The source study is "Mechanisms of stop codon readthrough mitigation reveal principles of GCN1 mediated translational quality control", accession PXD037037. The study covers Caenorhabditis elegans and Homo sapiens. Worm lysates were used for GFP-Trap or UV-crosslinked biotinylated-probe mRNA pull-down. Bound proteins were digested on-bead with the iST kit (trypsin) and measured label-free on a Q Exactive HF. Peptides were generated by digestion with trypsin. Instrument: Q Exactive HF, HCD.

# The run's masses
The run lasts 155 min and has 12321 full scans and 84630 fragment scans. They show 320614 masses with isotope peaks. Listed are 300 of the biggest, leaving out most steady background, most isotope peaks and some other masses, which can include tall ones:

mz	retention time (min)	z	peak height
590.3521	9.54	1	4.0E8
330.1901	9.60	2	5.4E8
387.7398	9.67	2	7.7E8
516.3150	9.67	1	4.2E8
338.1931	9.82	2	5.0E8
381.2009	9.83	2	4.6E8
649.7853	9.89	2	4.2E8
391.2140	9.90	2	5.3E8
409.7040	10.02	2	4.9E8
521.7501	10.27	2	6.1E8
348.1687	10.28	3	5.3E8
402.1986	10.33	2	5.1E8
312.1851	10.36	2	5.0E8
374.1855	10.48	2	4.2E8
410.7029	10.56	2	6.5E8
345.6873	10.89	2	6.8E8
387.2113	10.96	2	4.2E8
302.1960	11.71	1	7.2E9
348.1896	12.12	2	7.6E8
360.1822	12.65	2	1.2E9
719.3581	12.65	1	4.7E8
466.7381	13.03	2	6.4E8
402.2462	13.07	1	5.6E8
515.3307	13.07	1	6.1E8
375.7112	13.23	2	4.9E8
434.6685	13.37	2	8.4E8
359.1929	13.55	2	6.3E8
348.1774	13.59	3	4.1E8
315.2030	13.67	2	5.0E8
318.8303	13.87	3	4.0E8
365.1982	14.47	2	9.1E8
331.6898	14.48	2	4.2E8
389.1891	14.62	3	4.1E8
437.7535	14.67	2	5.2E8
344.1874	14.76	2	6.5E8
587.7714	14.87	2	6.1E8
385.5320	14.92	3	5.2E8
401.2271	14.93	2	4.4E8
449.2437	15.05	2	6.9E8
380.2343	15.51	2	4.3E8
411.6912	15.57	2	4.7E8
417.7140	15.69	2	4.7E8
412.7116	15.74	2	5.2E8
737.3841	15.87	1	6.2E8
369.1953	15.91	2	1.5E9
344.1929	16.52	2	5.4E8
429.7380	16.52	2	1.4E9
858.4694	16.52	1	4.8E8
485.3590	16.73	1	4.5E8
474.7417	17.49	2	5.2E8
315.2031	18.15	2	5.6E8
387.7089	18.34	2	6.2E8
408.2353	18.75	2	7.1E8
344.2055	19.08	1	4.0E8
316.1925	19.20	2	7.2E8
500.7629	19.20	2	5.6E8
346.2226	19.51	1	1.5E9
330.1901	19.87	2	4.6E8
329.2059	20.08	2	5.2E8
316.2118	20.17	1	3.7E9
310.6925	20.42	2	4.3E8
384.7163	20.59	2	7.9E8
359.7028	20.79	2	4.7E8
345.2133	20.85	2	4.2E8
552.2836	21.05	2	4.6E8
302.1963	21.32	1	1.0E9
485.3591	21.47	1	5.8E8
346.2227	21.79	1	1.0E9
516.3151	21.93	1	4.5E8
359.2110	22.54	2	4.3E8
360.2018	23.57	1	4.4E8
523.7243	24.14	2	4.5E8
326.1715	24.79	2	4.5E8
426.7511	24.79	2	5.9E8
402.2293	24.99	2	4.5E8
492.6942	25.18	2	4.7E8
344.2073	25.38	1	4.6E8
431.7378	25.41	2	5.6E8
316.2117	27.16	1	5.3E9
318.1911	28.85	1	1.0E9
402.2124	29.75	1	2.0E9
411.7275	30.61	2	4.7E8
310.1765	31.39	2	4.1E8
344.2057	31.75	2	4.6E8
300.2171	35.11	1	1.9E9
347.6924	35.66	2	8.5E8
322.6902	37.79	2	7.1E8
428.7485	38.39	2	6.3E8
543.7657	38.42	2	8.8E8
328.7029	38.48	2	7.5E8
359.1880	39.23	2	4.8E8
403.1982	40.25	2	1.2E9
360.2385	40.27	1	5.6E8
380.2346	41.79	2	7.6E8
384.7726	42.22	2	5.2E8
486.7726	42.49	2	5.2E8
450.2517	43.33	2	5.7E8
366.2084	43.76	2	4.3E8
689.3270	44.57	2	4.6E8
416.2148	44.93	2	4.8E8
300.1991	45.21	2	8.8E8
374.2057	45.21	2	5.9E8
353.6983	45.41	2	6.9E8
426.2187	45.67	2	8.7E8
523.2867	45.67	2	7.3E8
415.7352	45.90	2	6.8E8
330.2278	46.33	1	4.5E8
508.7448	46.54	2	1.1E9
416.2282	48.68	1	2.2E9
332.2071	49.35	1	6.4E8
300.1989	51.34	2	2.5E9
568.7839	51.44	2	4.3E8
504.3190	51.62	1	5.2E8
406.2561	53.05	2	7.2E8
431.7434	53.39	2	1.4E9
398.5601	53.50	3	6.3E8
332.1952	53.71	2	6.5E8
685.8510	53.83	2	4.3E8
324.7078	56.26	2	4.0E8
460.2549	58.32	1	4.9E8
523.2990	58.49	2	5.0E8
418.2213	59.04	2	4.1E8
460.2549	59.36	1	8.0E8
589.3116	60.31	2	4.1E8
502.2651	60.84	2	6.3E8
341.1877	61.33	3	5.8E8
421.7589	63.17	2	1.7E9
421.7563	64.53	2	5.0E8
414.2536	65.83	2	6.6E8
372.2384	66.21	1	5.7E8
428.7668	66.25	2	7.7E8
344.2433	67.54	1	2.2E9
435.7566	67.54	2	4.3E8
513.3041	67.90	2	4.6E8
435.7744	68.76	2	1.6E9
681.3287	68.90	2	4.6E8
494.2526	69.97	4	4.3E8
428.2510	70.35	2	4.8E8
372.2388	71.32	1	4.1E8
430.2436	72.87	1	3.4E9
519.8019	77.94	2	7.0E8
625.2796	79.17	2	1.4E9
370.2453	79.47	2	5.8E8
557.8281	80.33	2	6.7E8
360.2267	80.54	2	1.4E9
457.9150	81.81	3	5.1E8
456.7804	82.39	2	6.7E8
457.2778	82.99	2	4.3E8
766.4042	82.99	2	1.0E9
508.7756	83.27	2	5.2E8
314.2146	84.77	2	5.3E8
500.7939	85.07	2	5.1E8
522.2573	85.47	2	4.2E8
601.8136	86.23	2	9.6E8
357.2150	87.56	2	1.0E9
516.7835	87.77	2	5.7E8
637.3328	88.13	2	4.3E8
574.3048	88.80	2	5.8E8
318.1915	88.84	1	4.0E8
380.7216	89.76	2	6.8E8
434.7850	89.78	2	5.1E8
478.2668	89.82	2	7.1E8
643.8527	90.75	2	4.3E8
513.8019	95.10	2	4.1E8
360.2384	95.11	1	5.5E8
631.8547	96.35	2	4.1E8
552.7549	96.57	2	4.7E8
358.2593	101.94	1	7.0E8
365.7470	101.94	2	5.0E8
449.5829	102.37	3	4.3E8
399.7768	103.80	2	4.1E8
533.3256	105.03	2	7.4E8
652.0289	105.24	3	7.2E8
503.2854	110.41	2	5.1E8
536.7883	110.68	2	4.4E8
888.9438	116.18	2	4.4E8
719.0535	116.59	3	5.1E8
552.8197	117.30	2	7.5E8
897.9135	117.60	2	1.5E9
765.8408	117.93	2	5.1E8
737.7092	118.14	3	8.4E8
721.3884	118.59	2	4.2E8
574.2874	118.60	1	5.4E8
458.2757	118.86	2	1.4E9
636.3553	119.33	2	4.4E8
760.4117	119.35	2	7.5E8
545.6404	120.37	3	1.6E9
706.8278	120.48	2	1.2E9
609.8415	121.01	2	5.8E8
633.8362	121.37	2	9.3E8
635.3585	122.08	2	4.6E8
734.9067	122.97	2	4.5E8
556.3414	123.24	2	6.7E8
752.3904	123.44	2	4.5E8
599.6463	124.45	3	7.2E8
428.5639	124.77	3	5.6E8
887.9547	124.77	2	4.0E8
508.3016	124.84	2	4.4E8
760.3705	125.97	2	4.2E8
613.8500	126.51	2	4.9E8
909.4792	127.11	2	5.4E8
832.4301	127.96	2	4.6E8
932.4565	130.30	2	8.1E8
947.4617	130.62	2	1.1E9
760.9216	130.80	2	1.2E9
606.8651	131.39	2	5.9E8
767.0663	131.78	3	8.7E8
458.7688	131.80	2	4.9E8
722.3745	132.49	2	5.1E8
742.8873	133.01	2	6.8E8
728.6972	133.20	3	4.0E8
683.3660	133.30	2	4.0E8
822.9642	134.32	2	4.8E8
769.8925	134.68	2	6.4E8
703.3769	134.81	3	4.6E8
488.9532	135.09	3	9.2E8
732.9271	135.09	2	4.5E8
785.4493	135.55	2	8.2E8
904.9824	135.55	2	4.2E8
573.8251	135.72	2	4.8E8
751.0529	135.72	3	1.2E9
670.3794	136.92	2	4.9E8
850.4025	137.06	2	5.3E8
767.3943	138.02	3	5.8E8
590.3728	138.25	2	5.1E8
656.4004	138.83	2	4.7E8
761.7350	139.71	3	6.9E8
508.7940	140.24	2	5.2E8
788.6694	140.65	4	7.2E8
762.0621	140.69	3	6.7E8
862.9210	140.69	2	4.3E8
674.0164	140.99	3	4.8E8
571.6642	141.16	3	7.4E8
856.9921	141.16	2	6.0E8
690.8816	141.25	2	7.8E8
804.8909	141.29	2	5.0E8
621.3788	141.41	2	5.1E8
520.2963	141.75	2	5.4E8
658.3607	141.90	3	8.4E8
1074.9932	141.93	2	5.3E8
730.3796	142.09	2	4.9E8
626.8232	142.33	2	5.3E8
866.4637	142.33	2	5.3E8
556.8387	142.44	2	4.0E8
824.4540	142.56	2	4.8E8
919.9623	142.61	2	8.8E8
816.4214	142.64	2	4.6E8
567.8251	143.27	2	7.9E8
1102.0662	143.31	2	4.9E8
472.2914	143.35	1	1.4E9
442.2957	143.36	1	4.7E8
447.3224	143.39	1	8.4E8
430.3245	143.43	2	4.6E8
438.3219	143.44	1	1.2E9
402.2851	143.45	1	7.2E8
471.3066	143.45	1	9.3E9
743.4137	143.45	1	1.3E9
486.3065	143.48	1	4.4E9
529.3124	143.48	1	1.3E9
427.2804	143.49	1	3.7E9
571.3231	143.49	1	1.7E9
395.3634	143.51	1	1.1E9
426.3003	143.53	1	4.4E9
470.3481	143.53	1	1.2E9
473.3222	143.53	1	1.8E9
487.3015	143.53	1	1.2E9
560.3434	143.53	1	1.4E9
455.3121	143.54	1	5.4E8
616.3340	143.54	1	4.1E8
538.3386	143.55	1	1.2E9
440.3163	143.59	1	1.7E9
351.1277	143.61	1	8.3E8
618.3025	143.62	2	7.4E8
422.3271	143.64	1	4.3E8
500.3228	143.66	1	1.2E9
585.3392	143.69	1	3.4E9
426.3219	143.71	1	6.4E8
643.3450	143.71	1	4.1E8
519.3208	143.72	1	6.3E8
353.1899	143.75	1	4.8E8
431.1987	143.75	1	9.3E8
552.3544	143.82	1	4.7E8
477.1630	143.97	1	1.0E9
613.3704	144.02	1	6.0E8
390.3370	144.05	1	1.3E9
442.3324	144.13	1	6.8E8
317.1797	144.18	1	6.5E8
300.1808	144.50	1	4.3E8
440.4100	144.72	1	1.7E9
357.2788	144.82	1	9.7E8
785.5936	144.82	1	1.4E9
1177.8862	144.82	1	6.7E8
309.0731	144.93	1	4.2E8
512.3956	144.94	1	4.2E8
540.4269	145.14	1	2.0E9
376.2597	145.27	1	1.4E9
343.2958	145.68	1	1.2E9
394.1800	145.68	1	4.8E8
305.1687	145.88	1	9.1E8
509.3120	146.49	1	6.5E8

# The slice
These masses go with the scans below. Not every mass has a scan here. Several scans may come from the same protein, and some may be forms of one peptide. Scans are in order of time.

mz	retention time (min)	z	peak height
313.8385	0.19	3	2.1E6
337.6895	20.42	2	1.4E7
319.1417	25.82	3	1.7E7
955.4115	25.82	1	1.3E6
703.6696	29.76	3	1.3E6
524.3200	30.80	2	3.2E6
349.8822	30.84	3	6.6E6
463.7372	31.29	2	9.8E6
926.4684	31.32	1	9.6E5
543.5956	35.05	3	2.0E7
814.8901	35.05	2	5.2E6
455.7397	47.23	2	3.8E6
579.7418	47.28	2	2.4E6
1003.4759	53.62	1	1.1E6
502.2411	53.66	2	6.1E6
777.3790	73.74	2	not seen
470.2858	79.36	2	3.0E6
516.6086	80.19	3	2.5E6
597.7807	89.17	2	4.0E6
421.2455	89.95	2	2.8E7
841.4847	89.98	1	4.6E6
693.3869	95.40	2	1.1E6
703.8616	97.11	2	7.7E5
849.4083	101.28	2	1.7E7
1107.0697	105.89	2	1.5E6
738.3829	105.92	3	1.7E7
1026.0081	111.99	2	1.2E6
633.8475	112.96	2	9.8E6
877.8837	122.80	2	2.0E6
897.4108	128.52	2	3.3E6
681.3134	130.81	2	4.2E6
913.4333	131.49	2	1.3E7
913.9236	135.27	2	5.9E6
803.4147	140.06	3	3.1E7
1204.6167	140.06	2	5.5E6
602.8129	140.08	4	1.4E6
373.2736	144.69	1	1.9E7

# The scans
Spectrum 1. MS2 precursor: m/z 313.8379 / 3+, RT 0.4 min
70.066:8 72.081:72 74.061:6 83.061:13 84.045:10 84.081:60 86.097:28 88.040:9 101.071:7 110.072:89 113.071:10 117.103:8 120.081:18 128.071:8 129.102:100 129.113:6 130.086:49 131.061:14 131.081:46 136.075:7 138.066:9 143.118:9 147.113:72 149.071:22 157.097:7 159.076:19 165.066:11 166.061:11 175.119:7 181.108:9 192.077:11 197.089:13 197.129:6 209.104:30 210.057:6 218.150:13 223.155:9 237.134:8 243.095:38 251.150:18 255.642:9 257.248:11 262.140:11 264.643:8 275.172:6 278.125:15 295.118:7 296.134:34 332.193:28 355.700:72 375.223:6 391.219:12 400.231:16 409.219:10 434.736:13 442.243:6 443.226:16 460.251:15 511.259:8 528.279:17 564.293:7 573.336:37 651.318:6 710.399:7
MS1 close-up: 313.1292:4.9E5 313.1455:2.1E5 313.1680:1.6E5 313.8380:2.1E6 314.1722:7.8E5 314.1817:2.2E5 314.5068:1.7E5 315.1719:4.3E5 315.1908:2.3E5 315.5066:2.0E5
Matched peaks: y1 +K (147.113); y1 2+ (74.061); y2 +A (218.150); y3 +G (275.172); y4 +G (332.193); y5 +Q (460.251); y6 +L (573.336); y7 +H (710.399); y7 2+ (355.700); y8 2+ +A (391.219); y9 2+ +S (434.736); b2 +AS (159.076); y1-H2O (129.102); y1-NH3 (130.086); y5-NH3 (443.226); a2 (131.081); internal AH-CO (181.108); internal AH (209.104); internal HL-CO (223.155); internal HL (251.150); internal SAH-H2O (278.125); internal SAH (296.134); internal SAHL (409.219); imm Q-NH3 (84.045); imm K-NH3 (84.081); imm L/I (86.097); imm Q (101.071); imm H (110.072)
Peptide matches:
- ASAHLQGGAK, probability 99%

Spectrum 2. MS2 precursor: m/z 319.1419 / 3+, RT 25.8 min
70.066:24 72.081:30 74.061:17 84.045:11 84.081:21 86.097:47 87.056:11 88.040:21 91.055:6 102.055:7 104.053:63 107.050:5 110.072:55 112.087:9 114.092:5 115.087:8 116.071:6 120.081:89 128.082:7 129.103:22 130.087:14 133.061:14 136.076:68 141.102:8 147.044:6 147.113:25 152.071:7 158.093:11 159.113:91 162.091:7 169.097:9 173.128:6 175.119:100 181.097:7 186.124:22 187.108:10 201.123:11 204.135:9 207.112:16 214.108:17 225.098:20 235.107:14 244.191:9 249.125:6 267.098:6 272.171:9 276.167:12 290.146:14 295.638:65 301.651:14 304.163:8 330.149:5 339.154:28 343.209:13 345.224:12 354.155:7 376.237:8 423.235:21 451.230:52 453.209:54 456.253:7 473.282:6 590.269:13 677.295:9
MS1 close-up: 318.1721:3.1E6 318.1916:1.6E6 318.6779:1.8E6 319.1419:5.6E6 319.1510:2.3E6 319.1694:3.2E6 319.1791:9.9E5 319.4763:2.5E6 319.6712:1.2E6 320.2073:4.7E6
Matched peaks: y1 +R (175.119); y2 +D (290.146); y3 +Y (453.209); y4 +H (590.269); y4 2+ (295.638); y5 +S (677.295); y5 2+ (339.154); y1-NH3 (158.093); y5-H2O 2+ (330.149); internal FS-CO (207.112); internal SH (225.098); internal FS (235.107); imm D (88.040); imm M (104.053); imm H (110.072); imm R-NH3 (112.087); imm F (120.081); imm Y (136.076)
Peptide matches:
- MFSHYDR, probability 99%

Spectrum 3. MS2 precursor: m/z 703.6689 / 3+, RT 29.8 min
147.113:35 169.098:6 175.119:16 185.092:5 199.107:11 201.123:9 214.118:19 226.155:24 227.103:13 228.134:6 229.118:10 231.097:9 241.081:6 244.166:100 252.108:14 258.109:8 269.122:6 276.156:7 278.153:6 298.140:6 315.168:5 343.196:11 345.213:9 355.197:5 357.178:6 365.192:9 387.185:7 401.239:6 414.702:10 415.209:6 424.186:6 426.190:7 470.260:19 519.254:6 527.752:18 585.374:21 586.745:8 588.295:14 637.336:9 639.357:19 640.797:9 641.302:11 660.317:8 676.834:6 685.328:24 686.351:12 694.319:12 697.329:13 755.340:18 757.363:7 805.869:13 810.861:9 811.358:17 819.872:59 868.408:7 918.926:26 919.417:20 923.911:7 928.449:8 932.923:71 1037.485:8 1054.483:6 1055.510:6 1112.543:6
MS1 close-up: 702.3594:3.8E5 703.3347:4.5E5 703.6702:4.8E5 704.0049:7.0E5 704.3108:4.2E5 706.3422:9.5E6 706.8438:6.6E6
Matched peaks: y1 +K (147.113); y2 +P (244.166); y4 +PE (470.260); y7 +TGE (757.363); y18 3+ (660.317); b7 2+ (414.702); b9 +PE (1054.483); b9 2+ (527.752); b11 2+ +PE (640.797); b14 2+ +ATG (755.340); b15 2+ +E (819.872); b16 2+ +P (868.408); b17 2+ +E (932.923); y2-H2O (226.155); y3-H2O (355.197); b2-NH3 (269.122); b7-NH3 (811.358); b9-NH3 (1037.485); b15-H2O 2+ (810.861); b17-H2O 2+ (923.911); precursor-H2O 3+ (697.329); internal EP-CO (199.107); internal EP (227.103); internal PEA (298.140); b11 2+ isotope (641.302)
Peptide matches:
- ERAERGEPEPEATGEPEPK isolated at M+1, probability 99%

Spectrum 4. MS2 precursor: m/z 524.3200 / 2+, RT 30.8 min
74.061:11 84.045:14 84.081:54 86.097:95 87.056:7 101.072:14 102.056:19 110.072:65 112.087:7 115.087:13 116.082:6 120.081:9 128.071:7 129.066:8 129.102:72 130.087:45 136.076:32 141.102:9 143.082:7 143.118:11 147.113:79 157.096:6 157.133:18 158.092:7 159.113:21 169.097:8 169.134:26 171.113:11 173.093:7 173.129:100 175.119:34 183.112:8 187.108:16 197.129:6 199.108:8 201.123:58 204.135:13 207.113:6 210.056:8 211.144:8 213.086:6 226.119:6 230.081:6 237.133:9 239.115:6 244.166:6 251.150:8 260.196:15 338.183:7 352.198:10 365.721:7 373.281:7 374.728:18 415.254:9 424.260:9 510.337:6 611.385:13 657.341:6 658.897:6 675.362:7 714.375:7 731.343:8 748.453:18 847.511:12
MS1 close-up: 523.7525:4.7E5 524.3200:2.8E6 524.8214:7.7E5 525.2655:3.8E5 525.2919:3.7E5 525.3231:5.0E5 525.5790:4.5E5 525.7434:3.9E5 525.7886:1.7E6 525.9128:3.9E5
Matched peaks: y1 +K (147.113); y2 +L (260.196); y3 +L (373.281); y4 +H (510.337); y5 +T (611.385); y6 +H (748.453); y6 2+ (374.728); y7 +V (847.511); y7 2+ (424.260); b2 +TV (201.123); b6 (675.362); b6 2+ (338.183); y1-H2O (129.102); y1-NH3 (130.087); y6-H2O 2+ (365.721); y7-H2O 2+ (415.254); b2-H2O (183.112); b6-H2O (657.341); a1 (74.061); a2 (173.129); internal VH (237.133); internal HT (239.115); internal HL (251.150); internal THL (352.198); imm K-NH3 (84.081); imm L/I (86.097); imm H (110.072)
Peptide matches:
- TVVHTHLLK, probability 99%

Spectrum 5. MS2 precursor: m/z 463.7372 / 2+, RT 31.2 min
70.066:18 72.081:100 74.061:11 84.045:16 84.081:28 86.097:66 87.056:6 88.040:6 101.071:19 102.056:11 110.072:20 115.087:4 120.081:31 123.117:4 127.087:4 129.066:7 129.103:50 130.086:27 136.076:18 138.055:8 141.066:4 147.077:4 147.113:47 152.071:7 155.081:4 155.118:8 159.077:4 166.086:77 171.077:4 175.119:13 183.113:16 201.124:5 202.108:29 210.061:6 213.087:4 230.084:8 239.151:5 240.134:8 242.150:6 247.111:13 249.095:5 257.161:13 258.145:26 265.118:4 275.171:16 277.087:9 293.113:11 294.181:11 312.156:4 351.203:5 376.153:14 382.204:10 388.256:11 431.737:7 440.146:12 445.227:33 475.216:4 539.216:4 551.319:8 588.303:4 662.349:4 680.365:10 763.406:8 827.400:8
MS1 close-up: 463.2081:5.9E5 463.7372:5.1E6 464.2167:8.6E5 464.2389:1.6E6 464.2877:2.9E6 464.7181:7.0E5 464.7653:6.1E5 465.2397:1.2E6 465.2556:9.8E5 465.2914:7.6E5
Matched peaks: y1 +K (147.113); y2 +Q (275.171); y3 +I (388.256); y4 +Y (551.319); y5 +E (680.365); y6 +M[Oxidation] (827.400); b2 +VM[Oxidation] (247.111); b3 +E (376.153); b4 +Y (539.216); y1-H2O (129.103); y1-NH3 (130.086); y2-H2O (257.161); y2-NH3 (258.145); y5-H2O (662.349); b2-CH4SO (183.113); b3-CH4SO (312.156); b4-CH4SO (475.216); b5-CH4SO (588.303); precursor-CH4SO 2+ (431.737); internal M[Oxidation]EY (440.146); imm V (72.081); imm E-H2O (84.045); imm K-NH3 (84.081); imm L/I (86.097); imm Q (101.071); imm E (102.056); imm Y (136.076)
Peptide matches:
- VM[Oxidation]EYIQK, probability 99%

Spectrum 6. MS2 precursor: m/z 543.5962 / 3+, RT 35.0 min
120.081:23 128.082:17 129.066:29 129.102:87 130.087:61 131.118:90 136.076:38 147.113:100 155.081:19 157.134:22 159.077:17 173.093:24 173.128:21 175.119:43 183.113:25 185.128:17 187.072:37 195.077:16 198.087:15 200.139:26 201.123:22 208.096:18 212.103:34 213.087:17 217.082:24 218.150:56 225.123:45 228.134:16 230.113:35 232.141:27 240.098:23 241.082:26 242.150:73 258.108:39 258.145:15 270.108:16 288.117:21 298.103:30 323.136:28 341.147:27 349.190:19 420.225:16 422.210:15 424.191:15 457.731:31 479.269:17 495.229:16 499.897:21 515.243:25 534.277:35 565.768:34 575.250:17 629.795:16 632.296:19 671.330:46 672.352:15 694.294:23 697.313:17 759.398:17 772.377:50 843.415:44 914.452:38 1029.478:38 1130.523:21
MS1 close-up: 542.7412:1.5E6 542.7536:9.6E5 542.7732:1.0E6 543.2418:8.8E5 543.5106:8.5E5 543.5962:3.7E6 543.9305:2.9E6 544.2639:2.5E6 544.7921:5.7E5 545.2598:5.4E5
Matched peaks: y1 +K (147.113); y2 +A (218.150); y3 +M (349.190); y4 +A (420.225); y6 +HN (671.330); y7 +T (772.377); y8 +A (843.415); y8 2+ (422.210); y9 +A (914.452); y9 2+ (457.731); y10 +D (1029.478); y10 2+ (515.243); y11 +T (1130.523); y11 2+ (565.768); y13 2+ +GA (629.795); b2 +IQ (242.150); y1-H2O (129.102); y1-NH3 (130.087); y2-H2O (200.139); y2-NH3 (201.123); b2-NH3 (225.123); b7-H2O (697.313); internal GA (129.066); internal AT-H2O (155.081); internal EG-CO (159.077); internal AT (173.093); internal EG (187.072); internal GAT-H2O (212.103); internal TD (217.082); internal GAT (230.113); internal QE-H2O (240.098); internal QE (258.108); internal ATD-H2O (270.108); internal ATD (288.117); internal ATHN (424.191)
Peptide matches:
- IQEGATDAATHNAMAK, probability 99%

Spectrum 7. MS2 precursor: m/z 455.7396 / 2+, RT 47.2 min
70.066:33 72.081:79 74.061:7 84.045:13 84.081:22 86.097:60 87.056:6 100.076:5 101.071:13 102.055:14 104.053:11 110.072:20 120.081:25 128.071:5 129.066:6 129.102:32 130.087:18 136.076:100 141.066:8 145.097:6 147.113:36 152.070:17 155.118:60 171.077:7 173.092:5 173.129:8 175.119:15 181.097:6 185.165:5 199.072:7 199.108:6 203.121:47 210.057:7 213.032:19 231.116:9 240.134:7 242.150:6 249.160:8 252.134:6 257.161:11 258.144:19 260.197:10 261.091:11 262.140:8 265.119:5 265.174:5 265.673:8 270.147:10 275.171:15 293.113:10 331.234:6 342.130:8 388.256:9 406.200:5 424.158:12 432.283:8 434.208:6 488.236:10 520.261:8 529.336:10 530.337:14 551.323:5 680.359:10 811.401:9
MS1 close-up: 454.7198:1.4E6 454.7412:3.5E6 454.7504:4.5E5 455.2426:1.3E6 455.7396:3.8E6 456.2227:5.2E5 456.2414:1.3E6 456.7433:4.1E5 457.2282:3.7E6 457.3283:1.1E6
Relative to scan 5, the neutral mass is about 16.00 Da lighter. Recurring here: that scan's y1, y2, y3, y4 and y5. Shifted by that mass: that scan's b2 to 231.116, y6 to 811.401.
Matched peaks: y1 +K (147.113); y2 +Q (275.171); y3 +I (388.256); y4 +Y (551.323); y5 +E (680.359); y6 +M (811.401); y6 2+ (406.200); b2 +VM (231.116); y1-H2O (129.102); y1-NH3 (130.087); y2-H2O (257.161); y2-NH3 (258.144); a2 (203.121); internal IQ (242.150); internal ME (261.091); internal EY-CO (265.119); internal EY (293.113); imm V (72.081); imm E-H2O (84.045); imm K-NH3 (84.081); imm L/I (86.097); imm Q (101.071); imm E (102.055); imm M (104.053); imm Y (136.076)
Peptide matches:
- VMEYIQK, probability 99%

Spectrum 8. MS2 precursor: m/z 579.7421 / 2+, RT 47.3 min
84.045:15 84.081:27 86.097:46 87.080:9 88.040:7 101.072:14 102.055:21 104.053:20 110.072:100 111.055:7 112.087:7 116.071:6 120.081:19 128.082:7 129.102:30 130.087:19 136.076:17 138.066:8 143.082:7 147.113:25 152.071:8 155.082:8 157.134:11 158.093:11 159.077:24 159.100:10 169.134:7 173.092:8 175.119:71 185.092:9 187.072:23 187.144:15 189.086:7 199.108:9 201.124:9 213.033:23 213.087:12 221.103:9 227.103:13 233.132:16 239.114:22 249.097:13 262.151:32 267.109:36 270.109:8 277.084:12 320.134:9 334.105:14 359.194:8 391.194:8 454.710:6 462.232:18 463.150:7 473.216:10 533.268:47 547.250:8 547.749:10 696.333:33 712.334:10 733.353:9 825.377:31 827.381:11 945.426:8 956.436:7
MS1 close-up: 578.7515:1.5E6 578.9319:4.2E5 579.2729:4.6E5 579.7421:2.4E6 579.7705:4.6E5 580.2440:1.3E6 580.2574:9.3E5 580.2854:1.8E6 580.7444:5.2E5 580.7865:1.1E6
Matched peaks: y1 +R (175.119); y2 +S (262.151); y3 +E (391.194); y4 +A (462.232); y5 +A (533.268); y6 +Y (696.333); y7 +E (825.377); b2 +DA (187.072); b3 +M[Oxidation] (334.105); b4 +E (463.150); y1-NH3 (158.093); b3-CH4SO (270.109); a1 (88.040); a2 (159.077); imm E-H2O (84.045); imm E (102.055); imm M (104.053); imm R-NH3 (112.087); imm Y (136.076)
Peptide matches:
- DAM[Oxidation]EYAAESR, probability 99%

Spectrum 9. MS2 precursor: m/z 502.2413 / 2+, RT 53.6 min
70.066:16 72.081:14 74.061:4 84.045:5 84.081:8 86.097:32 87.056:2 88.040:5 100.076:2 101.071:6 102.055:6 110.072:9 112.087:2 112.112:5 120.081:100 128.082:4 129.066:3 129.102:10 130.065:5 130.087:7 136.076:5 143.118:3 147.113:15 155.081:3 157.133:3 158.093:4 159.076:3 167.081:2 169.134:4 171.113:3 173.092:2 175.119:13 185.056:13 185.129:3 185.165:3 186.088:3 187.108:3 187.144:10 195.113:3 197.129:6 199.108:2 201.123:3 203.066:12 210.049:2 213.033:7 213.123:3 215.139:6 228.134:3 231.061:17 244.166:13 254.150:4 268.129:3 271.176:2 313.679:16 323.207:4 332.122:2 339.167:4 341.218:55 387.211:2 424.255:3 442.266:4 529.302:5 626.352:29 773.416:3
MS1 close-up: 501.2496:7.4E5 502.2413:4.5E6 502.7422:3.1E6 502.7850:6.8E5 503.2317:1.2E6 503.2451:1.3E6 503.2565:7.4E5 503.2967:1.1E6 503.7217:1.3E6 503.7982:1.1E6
Matched peaks: y1 +K (147.113); y2 +P (244.166); y3 +P (341.218); y4 +T (442.266); y5 +S (529.302); y6 +P (626.352); y6 2+ (313.679); y7 +F (773.416); y7 2+ (387.211); b2 +DD (231.061); y1-H2O (129.102); y1-NH3 (130.087); y3-H2O (323.207); y4-H2O (424.255); y4-NH3 2+ (213.123); a1 (88.040); a2 (203.066); internal TP-CO (171.113); internal PP (195.113); internal TP (199.108); imm P (70.066); imm T (74.061); imm K-NH3 (84.081); imm F (120.081)
Peptide matches:
- DDFPSTPPK, probability 99%

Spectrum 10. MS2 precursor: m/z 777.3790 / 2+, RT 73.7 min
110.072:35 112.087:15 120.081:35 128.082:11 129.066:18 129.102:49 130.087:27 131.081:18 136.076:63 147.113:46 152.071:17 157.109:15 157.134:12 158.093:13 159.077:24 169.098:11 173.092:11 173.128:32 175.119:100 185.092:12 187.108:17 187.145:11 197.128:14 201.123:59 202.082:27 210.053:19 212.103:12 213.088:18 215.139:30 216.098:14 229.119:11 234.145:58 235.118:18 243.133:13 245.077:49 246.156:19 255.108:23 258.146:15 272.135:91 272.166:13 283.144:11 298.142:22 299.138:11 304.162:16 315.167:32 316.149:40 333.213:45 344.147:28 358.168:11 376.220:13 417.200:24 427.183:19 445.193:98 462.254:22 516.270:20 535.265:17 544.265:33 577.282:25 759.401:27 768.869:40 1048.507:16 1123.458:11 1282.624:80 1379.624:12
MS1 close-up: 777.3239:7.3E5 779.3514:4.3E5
Matched peaks: y1 +R (175.119); y2 +E (304.162); y8 (1048.507); y10 +PH (1282.624); b2 +RD (272.135); b9 2+ (544.265); b11 +YE (1379.624); y1-H2O (157.109); y1-NH3 (158.093); b2-NH3 (255.108); b9-H2O 2+ (535.265); precursor-NH3 2+ (768.869); imm H (110.072); imm R-NH3 (112.087); imm F (120.081); imm Y (136.076)
Peptide matches:
- RDPHYAFLSYER, probability 90%

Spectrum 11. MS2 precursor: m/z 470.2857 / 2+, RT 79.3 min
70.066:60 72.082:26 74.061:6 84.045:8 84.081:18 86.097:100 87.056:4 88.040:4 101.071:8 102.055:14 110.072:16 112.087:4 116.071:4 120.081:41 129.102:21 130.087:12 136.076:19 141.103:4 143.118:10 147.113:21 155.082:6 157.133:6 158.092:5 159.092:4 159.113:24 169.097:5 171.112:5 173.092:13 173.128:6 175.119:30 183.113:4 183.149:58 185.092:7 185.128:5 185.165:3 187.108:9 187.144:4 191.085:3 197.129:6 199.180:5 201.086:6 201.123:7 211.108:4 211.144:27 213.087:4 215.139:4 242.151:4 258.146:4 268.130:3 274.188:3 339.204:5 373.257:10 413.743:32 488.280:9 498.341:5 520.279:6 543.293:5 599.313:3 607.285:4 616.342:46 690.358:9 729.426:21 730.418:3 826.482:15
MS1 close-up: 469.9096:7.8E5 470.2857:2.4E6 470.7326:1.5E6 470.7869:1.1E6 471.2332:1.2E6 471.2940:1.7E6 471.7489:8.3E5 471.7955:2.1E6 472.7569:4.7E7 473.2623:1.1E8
Matched peaks: y1 +R (175.119); y2 +V (274.188); y3 +V (373.257); y4 +D (488.280); y5 +Q (616.342); y6 +I (729.426); y7 +P (826.482); y7 2+ (413.743); b2 +IP (211.144); y1-NH3 (158.092); y5-NH3 (599.313); a2 (183.149); internal IQ (242.151); internal PIQ (339.204); imm P (70.066); imm V (72.082); imm Q-NH3 (84.045); imm L/I (86.097); imm D (88.040); imm Q (101.071); imm R-NH3 (112.087)
Peptide matches:
- IPIQDVVR, probability 99%

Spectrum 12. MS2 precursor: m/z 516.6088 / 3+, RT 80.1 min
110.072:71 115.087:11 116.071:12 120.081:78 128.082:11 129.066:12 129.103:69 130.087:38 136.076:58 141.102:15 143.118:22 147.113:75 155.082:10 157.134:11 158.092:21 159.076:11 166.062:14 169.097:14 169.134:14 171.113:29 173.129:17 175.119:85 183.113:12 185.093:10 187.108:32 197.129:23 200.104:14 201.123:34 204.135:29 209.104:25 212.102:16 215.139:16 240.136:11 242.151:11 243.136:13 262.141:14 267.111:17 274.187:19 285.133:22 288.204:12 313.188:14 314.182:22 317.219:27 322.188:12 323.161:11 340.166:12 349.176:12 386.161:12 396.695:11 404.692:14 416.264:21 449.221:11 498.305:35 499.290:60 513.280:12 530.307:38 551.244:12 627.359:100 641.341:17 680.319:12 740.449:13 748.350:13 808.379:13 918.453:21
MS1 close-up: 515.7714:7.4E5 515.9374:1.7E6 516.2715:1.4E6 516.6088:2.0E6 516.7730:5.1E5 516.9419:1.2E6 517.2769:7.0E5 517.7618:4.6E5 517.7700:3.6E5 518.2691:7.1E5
Matched peaks: no assignments
Peptide matches: none found

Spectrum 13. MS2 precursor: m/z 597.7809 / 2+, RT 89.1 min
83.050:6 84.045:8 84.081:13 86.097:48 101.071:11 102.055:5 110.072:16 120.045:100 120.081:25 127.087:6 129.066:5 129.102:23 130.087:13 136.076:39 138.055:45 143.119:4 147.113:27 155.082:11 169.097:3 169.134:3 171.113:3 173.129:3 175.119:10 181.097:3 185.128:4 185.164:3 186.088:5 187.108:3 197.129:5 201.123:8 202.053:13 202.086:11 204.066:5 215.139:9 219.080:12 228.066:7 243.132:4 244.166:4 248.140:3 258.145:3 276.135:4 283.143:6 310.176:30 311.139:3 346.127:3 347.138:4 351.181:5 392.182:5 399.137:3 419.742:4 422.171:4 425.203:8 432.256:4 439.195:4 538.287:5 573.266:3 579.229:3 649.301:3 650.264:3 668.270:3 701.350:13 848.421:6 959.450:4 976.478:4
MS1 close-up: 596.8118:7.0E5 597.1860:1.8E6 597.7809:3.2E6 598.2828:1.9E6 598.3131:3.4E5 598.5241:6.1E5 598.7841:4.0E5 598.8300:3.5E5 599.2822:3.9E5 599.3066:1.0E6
Matched peaks: y1 +K (147.113); y2 +Y (310.176); y3 +D (425.203); y4 +L (538.287); y5 +Y (701.350); y5 2+ (351.181); y6 +F (848.421); y7 +Q (976.478); b2 +AM[Oxidation] (219.080); b3 +Q (347.138); y1-H2O (129.102); y1-NH3 (130.087); y7-NH3 (959.450); b2-CH4SO (155.082); internal YLD (392.182); internal QFY (439.195); imm Q-NH3 (84.045); imm K-NH3 (84.081); imm L/I (86.097); imm Q (101.071); imm F (120.081); imm Y (136.076)
Peptide matches:
- AM[Oxidation]QFYLDYK, probability 99%

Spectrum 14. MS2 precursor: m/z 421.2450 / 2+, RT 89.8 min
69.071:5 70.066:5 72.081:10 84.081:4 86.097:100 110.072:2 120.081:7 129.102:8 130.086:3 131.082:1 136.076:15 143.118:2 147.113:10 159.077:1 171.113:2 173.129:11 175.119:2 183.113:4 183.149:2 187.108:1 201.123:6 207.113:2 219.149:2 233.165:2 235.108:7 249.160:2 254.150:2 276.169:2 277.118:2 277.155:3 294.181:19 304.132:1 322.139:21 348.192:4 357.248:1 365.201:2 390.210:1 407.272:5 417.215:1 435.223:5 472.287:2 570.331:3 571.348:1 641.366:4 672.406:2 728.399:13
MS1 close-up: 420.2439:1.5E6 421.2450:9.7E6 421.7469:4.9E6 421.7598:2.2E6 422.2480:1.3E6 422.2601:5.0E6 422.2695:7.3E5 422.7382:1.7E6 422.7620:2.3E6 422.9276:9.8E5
Matched peaks: y1 +K (147.113); y2 +F (294.181); y4 +YL (570.331); y5 +A (641.366); y6 +S (728.399); b2 +IS (201.123); b4 +AY (435.223); y1-H2O (129.102); y1-NH3 (130.086); y2-H2O (276.169); y2-NH3 (277.155); b2-H2O (183.113); b3-H2O (254.150); b4-H2O (417.215); a2 (173.129); internal SA-CO (131.082); internal SA (159.077); internal AY-CO (207.113); internal AY (235.108); internal SAY-H2O (304.132); internal SAY (322.139); internal AYL (348.192); imm K-NH3 (84.081); imm L/I (86.097); imm F (120.081); imm Y (136.076)
Peptide matches:
- ISAYLFK, probability 95%

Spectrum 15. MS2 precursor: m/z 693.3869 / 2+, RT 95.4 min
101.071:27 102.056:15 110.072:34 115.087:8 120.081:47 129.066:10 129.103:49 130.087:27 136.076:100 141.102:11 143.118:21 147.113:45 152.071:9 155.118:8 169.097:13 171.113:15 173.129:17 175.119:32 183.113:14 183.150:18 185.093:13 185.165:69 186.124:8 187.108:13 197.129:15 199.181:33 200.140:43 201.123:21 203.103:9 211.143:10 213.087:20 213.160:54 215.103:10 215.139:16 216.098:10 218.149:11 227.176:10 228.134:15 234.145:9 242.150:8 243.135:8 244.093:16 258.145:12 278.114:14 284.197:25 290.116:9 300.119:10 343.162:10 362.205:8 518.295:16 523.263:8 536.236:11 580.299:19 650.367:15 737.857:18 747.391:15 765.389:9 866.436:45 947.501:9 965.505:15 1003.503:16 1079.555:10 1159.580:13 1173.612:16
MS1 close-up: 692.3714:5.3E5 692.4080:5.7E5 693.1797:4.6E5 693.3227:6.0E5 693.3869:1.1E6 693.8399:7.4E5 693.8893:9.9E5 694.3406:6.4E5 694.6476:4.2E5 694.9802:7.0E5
Matched peaks: y1 +K (147.113); y2 +S (234.145); y5 +GNL (518.295); y9 (1003.503); y11 +AV (1173.612); b2 +IV (213.160); b3 +A (284.197); y1-H2O (129.103); y1-NH3 (130.087); a2 (185.165); imm Q (101.071); imm E (102.056)
Peptide matches:
- IVAVDEQIGNLSK, probability 99%

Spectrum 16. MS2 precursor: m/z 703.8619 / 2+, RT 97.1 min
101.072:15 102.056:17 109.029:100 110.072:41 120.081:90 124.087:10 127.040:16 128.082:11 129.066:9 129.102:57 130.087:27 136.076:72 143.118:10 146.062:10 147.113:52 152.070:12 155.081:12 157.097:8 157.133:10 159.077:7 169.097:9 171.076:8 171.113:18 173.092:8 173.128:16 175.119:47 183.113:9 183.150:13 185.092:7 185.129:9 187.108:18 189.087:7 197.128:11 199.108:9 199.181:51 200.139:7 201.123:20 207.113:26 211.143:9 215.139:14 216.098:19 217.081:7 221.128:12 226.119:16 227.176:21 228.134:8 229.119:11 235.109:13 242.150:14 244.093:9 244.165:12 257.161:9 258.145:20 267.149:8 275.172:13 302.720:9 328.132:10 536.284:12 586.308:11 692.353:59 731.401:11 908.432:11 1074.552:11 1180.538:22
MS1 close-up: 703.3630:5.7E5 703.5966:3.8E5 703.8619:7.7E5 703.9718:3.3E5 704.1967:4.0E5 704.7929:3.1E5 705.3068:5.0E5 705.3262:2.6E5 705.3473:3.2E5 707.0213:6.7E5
Matched peaks: y1 +R (175.119); y5 (692.353); y7 +TD (908.432); y10 +GNT (1180.538); b2 +IL (227.176); a2 (199.181); imm Y (136.076)
Peptide matches:
- ILGNTTDPAWYR, probability 90%

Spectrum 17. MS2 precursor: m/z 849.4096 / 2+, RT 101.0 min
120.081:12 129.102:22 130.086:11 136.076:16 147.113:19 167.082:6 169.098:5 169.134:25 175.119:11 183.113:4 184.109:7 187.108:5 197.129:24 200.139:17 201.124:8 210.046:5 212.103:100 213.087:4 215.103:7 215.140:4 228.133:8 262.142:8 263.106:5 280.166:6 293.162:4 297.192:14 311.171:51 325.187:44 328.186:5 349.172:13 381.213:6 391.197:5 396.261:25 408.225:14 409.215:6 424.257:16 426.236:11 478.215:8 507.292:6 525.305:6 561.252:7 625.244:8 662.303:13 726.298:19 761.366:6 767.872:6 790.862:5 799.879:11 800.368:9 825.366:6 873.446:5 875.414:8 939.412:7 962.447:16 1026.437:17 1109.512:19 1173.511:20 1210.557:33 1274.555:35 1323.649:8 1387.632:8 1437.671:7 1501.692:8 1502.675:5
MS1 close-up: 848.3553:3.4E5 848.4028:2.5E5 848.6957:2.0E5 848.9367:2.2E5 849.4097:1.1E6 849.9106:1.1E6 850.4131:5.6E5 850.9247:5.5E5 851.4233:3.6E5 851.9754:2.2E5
Matched peaks: y1 +K (147.113); y2 +D (262.142); y3 +S (349.172); y4 +E (478.215); y5 +M[Oxidation] (625.244); y6 +T (726.298); y7 +V (825.366); y8 +N (939.412); y9 +S (1026.437); y10 +F (1173.511); y11 +T (1274.555); y12 +I (1387.632); y13 +N (1501.692); y14 2+ +P (799.879); b2 +VP (197.129); b3 +N (311.171); b4 +I (424.257); b5 +T (525.305); b8 +FSN (873.446); y1-H2O (129.102); y1-NH3 (130.086); y5-CH4SO (561.252); y6-CH4SO (662.303); y7-CH4SO (761.366); y8-CH4SO (875.414); y9-CH4SO (962.447); y10-CH4SO (1109.512); y11-CH4SO (1210.557); y12-CH4SO (1323.649); y14-CH4SO 2+ (767.872); y14-H2O 2+ (790.862); b3-H2O (293.162); b5-H2O (507.292); a2 (169.134); a4 (396.261); internal VT-H2O (183.113); internal PN-CO (184.109); internal NI-CO (200.139); internal VT (201.124); internal PN (212.103); internal IT (215.140); internal NI (228.133); internal PNI (325.187); internal PNIT (426.236); imm F (120.081)
Peptide matches:
- VPNITFSNVTM[Oxidation]ESDK, probability 99%

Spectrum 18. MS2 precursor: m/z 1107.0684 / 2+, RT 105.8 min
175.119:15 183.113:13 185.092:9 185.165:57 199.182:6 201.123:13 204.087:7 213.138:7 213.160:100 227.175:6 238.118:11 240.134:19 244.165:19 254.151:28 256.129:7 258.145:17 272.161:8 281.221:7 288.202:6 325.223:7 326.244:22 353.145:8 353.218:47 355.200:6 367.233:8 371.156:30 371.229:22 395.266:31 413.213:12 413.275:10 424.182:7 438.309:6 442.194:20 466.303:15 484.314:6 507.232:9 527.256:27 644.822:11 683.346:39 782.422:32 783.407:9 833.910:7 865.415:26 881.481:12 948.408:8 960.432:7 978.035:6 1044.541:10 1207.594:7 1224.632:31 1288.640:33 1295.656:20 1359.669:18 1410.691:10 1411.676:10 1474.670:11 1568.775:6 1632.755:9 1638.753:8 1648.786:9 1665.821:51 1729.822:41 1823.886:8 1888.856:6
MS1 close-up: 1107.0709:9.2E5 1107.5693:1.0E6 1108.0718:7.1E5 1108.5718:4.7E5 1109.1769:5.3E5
Matched peaks: y3 +HEK (413.213); y4 +N (527.256); y6 +GV (683.346); y7 +V (782.422); y8 +V (881.481); y9 +Y (1044.541); y11 +PM[Oxidation] (1288.640); y11 2+ (644.822); y12 +A (1359.669); y15 +SAD (1632.755); y16 +P (1729.822); y16 2+ (865.415); b2 +VI (213.160); b3 +I (326.244); b4 +S (413.275); b5 +A (484.314); y2-H2O (258.145); y11-CH4SO (1224.632); y13-CH4SO (1410.691); y15-CH4SO (1568.775); y16-CH4SO (1665.821); y18-CH4SO (1823.886); b4-H2O (395.266); b5-H2O (466.303); a2 (185.165); internal IS-H2O (183.113); internal PS (185.092); internal II-CO (199.182); internal IS (201.123); internal II (227.175); internal SAP-H2O (238.118); internal ISA-H2O (254.151); internal SAP (256.129); internal ISA (272.161); internal PSAD (371.156); internal PSADA (442.194)
Peptide matches:
- VIISAPSADAPM[Oxidation]YVVGVNHEK, probability 90%
- VIISAPSADAP[Oxidation]MYVVGVNHEK, probability 10%
The site of the modification is ambiguous.

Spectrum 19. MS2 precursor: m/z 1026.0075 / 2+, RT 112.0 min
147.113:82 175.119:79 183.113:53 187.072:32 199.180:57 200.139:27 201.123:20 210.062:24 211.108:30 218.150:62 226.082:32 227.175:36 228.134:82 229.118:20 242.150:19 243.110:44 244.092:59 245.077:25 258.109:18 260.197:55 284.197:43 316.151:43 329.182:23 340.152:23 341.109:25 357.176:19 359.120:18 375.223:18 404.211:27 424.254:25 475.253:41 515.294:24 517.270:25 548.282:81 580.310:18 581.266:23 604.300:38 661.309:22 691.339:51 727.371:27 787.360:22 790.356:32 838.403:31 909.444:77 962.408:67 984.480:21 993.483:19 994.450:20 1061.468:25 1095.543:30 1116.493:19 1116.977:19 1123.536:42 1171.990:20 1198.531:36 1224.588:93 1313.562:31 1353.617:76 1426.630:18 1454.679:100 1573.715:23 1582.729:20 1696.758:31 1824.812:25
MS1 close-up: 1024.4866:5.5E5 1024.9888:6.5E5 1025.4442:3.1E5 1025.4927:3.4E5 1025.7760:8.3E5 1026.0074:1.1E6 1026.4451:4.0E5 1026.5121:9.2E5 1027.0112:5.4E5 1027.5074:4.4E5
Matched peaks: y1 +R (175.119); y5 (517.270); y6 +S (604.300); y7 +S (691.339); y8 +F (838.403); y9 +A (909.444); y11 +VD (1123.536); y12 +T (1224.588); y13 +E (1353.617); y14 +T (1454.679); y15 +Q (1582.729); y16 +N (1696.758); y18 +GA (1824.812); b2 +LI (227.175); b3 +G (284.197); b6-NH3 (580.310); a2 (199.180); internal GVA (228.134); internal IGA (242.150); internal GAN (243.110); internal TVD (316.151)
Peptide matches:
- LIGANQTETVDAFSSGVADR, probability 99%

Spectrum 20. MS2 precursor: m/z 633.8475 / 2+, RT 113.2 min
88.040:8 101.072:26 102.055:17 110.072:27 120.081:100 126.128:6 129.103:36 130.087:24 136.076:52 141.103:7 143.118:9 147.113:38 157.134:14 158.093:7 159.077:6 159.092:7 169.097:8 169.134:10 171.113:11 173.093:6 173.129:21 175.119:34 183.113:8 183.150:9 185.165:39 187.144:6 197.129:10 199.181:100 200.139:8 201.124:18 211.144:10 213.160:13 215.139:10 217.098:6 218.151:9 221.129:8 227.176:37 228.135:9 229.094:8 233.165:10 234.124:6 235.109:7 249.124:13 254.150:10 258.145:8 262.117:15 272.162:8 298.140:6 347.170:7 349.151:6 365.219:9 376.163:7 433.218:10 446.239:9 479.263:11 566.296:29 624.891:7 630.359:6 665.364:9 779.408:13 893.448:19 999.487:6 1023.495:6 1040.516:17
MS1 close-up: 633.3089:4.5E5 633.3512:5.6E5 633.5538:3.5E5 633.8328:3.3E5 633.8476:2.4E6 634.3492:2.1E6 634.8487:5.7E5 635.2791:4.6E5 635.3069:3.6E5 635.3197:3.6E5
Matched peaks: y1 +K (147.113); y2 +A (218.151); y3 +F (365.219); y4 +N (479.263); y5 +S (566.296); y6 +V (665.364); y7 +N (779.408); y8 +N (893.448); y9 +F (1040.516); b2 +IL (227.176); y1-H2O (129.103); y1-NH3 (130.087); y2-H2O (200.139); y2-NH3 (201.124); y9-NH3 (1023.495); a2 (199.181); internal NN (229.094); internal FN-CO (234.124); internal FN (262.117); internal SNF (349.151); internal FNN (376.163); imm F (120.081)
Peptide matches:
- ILFNNVSNFAK, probability 99%

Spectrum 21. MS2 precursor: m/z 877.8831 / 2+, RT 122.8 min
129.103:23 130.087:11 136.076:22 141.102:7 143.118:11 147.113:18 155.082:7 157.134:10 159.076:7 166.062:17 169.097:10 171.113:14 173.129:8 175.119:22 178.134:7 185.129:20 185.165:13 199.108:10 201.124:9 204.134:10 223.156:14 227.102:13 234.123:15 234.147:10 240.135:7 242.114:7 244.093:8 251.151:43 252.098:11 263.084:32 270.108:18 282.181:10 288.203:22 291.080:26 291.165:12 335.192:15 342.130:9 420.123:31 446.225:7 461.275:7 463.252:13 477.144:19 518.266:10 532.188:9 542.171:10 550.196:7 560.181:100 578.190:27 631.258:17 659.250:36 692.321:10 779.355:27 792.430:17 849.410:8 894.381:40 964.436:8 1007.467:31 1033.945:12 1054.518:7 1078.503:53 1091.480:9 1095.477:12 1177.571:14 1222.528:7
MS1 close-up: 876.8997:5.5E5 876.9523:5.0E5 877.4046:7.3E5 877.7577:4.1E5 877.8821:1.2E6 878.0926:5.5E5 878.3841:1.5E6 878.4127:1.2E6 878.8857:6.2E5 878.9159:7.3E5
Matched peaks: no assignments
Peptide matches: no confident match

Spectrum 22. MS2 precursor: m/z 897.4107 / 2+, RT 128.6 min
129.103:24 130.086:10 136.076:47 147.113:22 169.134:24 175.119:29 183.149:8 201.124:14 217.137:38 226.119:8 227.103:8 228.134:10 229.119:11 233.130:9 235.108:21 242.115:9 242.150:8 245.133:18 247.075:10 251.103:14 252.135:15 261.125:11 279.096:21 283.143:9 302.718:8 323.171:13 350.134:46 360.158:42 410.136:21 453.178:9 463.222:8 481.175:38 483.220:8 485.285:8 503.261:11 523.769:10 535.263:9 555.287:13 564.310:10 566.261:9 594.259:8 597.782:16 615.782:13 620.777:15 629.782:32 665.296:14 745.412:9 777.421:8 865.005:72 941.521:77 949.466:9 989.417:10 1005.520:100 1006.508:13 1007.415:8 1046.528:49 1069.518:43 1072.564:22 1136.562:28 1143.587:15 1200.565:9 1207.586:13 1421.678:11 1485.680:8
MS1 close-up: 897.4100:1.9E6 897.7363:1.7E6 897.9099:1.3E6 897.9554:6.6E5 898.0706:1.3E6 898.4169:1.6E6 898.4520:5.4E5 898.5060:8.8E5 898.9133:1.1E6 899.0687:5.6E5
Matched peaks: y1 +R (175.119); y8 (1069.518); y8 2+ (535.263); y9 +M (1200.565); b2 +IM (245.133); b3 +D (360.158); b5 +YA (594.259); y4-CH4SO (485.285); y8-CH4SO (1005.520); y8-CH4SO 2+ (503.261); y9-CH4SO (1136.562); y12-CH4SO (1485.680); a2 (217.137); a5 (566.261); imm Y (136.076)
Peptide matches:
- IMDYAMPYM[Oxidation]IQVM[Oxidation]R, probability 90%

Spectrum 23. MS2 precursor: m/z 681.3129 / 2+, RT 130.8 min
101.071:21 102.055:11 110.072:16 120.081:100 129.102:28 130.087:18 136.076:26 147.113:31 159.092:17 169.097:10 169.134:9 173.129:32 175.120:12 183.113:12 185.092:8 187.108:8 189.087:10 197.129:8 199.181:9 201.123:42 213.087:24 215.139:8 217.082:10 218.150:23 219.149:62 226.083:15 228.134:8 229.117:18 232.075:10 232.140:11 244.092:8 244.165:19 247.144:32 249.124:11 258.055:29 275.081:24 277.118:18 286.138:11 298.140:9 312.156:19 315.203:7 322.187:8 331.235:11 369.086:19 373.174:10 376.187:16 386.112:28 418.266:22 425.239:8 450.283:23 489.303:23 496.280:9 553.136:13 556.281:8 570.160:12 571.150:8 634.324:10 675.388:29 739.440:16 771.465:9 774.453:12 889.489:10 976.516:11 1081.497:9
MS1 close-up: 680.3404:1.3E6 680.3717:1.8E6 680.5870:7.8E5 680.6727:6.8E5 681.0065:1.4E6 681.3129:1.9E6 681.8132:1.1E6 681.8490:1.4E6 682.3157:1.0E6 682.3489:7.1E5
Matched peaks: y1 +K (147.113); y2 +A (218.150); y3 +L (331.235); y4 +S (418.266); y5 +A (489.303); y6 +W (675.388); y7 +V (774.453); y9 +SD (976.516); b2 +C[Carbamidomethyl]N (275.081); b3 +Q[Ammonia-loss] (386.112); y1-H2O (129.102); y1-NH3 (130.087); y2-NH3 (201.123); b2-NH3 (258.055); b3-NH3 (369.086); b5-H2O (570.160); b5-NH3 (571.150); imm W (159.092)
Peptide matches:
- C[Carbamidomethyl]NQ[Ammonia-loss]SDVWASLAK, probability 65%
- C[Carbamidomethyl]N[Ammonia-loss]QSDVWASLAK, probability 10%
- anything else, probability 25%
The site of the modification is ambiguous.

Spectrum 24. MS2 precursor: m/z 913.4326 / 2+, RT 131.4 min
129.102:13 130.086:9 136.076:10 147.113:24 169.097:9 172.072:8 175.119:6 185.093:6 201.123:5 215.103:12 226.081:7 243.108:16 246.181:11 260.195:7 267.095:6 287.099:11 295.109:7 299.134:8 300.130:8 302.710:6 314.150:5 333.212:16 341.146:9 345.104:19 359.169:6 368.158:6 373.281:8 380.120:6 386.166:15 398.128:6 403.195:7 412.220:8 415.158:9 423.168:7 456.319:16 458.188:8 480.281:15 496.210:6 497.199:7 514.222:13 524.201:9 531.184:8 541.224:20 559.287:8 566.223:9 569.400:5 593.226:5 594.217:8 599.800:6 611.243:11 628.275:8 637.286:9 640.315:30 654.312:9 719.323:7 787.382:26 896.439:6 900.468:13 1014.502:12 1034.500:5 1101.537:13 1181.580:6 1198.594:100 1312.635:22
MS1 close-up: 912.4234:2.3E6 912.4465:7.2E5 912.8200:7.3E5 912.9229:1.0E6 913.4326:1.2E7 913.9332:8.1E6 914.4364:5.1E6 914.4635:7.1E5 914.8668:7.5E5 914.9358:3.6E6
Matched peaks: y1 +K (147.113); y2 +V (246.181); y3 +S (333.212); y4 +F (480.281); y5 +C[Carbamidomethyl] (640.315); y6 +F (787.382); y7 +L (900.468); y8 +N (1014.502); y9 +S (1101.537); y10 +P (1198.594); y10 2+ (599.800); y11 +N (1312.635); b2 +VD (215.103); b4 +GN (386.166); b5 +Q (514.222); b6 +N (628.275); y1-H2O (129.102); y1-NH3 (130.086); y10-NH3 (1181.580); b4-H2O (368.158); b5-H2O (496.210); b5-NH3 (497.199); b6-NH3 (611.243); internal GN (172.072); internal PS (185.093); internal NQ (243.108); internal DGN (287.099); internal NPS (299.134); internal GNQ (300.130); internal PSNL (412.220); internal DGNQ (415.158); internal PSNLF (559.287); internal PSNLFC[Carbamidomethyl] (719.323)
Peptide matches:
- VDGNQNPSNLFC[Carbamidomethyl]FSVK, probability 99%

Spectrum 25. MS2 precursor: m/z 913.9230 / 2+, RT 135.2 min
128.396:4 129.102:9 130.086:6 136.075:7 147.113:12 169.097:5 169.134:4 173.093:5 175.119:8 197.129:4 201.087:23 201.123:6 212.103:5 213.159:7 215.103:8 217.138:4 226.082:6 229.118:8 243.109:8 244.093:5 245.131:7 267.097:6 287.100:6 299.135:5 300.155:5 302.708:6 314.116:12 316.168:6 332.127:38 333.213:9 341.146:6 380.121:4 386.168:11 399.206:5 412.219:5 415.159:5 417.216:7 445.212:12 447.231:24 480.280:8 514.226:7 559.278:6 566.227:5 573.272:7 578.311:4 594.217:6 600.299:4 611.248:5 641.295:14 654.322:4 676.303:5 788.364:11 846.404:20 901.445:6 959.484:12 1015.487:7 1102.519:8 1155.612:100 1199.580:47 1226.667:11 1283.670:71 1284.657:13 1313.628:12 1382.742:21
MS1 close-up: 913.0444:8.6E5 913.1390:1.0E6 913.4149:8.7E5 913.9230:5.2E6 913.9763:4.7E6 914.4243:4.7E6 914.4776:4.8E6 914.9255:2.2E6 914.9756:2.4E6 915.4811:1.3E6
Matched peaks: no assignments
Peptide matches: unassigned

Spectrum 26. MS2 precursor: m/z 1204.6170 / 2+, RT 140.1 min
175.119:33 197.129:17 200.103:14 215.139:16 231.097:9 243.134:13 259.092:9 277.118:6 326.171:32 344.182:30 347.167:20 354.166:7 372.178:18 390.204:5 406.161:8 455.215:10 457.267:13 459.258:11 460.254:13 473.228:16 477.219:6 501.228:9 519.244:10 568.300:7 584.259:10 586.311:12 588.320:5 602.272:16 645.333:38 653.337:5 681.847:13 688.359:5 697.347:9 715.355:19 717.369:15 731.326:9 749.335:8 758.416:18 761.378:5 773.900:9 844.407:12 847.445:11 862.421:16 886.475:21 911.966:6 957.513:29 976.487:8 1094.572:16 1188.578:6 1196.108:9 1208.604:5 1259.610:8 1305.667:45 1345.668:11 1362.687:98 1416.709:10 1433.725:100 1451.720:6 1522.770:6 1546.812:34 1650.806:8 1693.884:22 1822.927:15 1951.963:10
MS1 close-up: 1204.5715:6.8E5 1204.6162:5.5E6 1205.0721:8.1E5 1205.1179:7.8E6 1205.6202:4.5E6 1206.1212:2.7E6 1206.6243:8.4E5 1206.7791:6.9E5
Matched peaks: y1 +R (175.119); y3 +GD (347.167); y4 +I (460.254); y6 +GQ (645.333); y7 +I (758.416); y8 +Q (886.475); y9 +A (957.513); y10 +H (1094.572); y11 +N (1208.604); y12 +P (1305.667); y12 2+ (653.337); y13 +G (1362.687); y13 2+ (681.847); y14 +A (1433.725); y14 2+ (717.369); y15 +I (1546.812); y16 +F (1693.884); y16 2+ (847.445); y17 +E (1822.927); y17 2+ (911.966); y18 +E (1951.963); y18 2+ (976.487); b2 +LT (215.139); b3 +E (344.182); b4 +L (457.267); b5 +E (586.311); b6 +E (715.355); b7 +F (862.421); b13 (1451.720); b15 +AQ (1650.806); y13-NH3 (1345.668); y14-NH3 (1416.709); b2-H2O (197.129); b3-H2O (326.171); b5-H2O (568.300); b6-H2O (697.347); b7-H2O (844.407); precursor-NH3 2+ (1196.108); internal AQ (200.103); internal TE (231.097); internal EL (243.134); internal EE (259.092); internal EF (277.118); internal ELE-H2O (354.166); internal ELE (372.178); internal EFI (390.204); internal EEF (406.161); internal TELE (473.228); internal LEEF (519.244)
Peptide matches:
- LTELEEFIAGPNHAQIGQIGDR, probability 99%

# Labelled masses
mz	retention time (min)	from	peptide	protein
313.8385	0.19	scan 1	ASAHLQGGAK	gpd-1 (or a close relative)
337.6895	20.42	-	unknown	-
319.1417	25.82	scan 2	MFSHYDR	chc-1
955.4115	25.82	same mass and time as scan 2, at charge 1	MFSHYDR	chc-1
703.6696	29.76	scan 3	ERAERGEPEPEATGEPEPK isolated at M+1	CCHC-type domain-containing protein (P91223)
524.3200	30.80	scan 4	TVVHTHLLK	chc-1
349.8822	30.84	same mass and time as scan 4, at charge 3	TVVHTHLLK	chc-1
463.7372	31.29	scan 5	VM[Oxidation]EYIQK	chc-1
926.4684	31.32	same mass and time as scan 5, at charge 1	VM[Oxidation]EYIQK	chc-1
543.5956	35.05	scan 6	IQEGATDAATHNAMAK	chc-1
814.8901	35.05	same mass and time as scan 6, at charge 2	IQEGATDAATHNAMAK	chc-1
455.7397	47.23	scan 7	VMEYIQK	chc-1
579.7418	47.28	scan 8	DAM[Oxidation]EYAAESR	chc-1
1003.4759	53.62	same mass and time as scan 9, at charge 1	DDFPSTPPK	ubc-9
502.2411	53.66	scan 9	DDFPSTPPK	ubc-9
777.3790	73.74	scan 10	RDPHYAFLSYER	chc-1
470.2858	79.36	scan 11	IPIQDVVR	csk-1
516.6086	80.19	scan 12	unknown	-
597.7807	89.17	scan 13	AM[Oxidation]QFYLDYK	chc-1
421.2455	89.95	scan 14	ISAYLFK	chc-1 (or a close relative)
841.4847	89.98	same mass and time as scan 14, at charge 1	ISAYLFK	chc-1 (or a close relative)
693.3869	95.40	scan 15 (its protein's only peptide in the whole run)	IVAVDEQIGNLSK	soc-2 (rests on one peptide)
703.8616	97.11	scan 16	ILGNTTDPAWYR	csk-1
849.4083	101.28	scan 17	VPNITFSNVTM[Oxidation]ESDK	chc-1
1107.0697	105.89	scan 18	VIISAPSADAPM[Oxidation]YVVGVNHEK (site uncertain)	gpd-1 (or a close relative)
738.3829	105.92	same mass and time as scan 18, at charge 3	VIISAPSADAPM[Oxidation]YVVGVNHEK (site uncertain)	gpd-1 (or a close relative)
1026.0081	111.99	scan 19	LIGANQTETVDAFSSGVADR	gln-1
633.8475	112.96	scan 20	ILFNNVSNFAK	chc-1
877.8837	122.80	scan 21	unknown	-
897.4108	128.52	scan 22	IMDYAMPYM[Oxidation]IQVM[Oxidation]R	chc-1
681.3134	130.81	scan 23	C[Carbamidomethyl]NQ[Ammonia-loss]SDVWASLAK (uncertain)	chc-1, if the peptide is right
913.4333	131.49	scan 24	VDGNQNPSNLFC[Carbamidomethyl]FSVK	chc-1
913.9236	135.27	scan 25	unknown	-
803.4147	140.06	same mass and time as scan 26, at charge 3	LTELEEFIAGPNHAQIGQIGDR	chc-1
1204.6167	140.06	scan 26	LTELEEFIAGPNHAQIGQIGDR	chc-1
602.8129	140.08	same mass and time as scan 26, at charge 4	LTELEEFIAGPNHAQIGQIGDR	chc-1
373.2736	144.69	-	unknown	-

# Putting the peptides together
- Scans 1 and 18: 2 peptides of Glyceraldehyde-3-phosphate dehydrogenase 1 (gpd-1, P04970). These scans cover residues 113-122 and 124-144 of its 341 residues. Each could also come from a close relative.
- Scans 2, 4, 5, 6, 7, 8, 10, 13, 14, 17, 20, 22, 24 and 26: 13 peptides of Probable clathrin heavy chain 1 (chc-1, P34574). These scans cover residues 20-34, 204-219, 606-612, 641-649, 868-883, 914-925, 1042-1048, 1185-1206, 1218-1228, 1409-1417, 1512-1518, 1538-1547 and 1593-1606 of its 1681 residues. 1 of the peptides could also come from a close relative. Scan 23 may belong here too.
- Scans 11 and 16: 2 peptides of Tyrosine-protein kinase csk-1 (csk-1, G5ECJ6). These scans cover residues 78-89 and 482-489 of its 539 residues.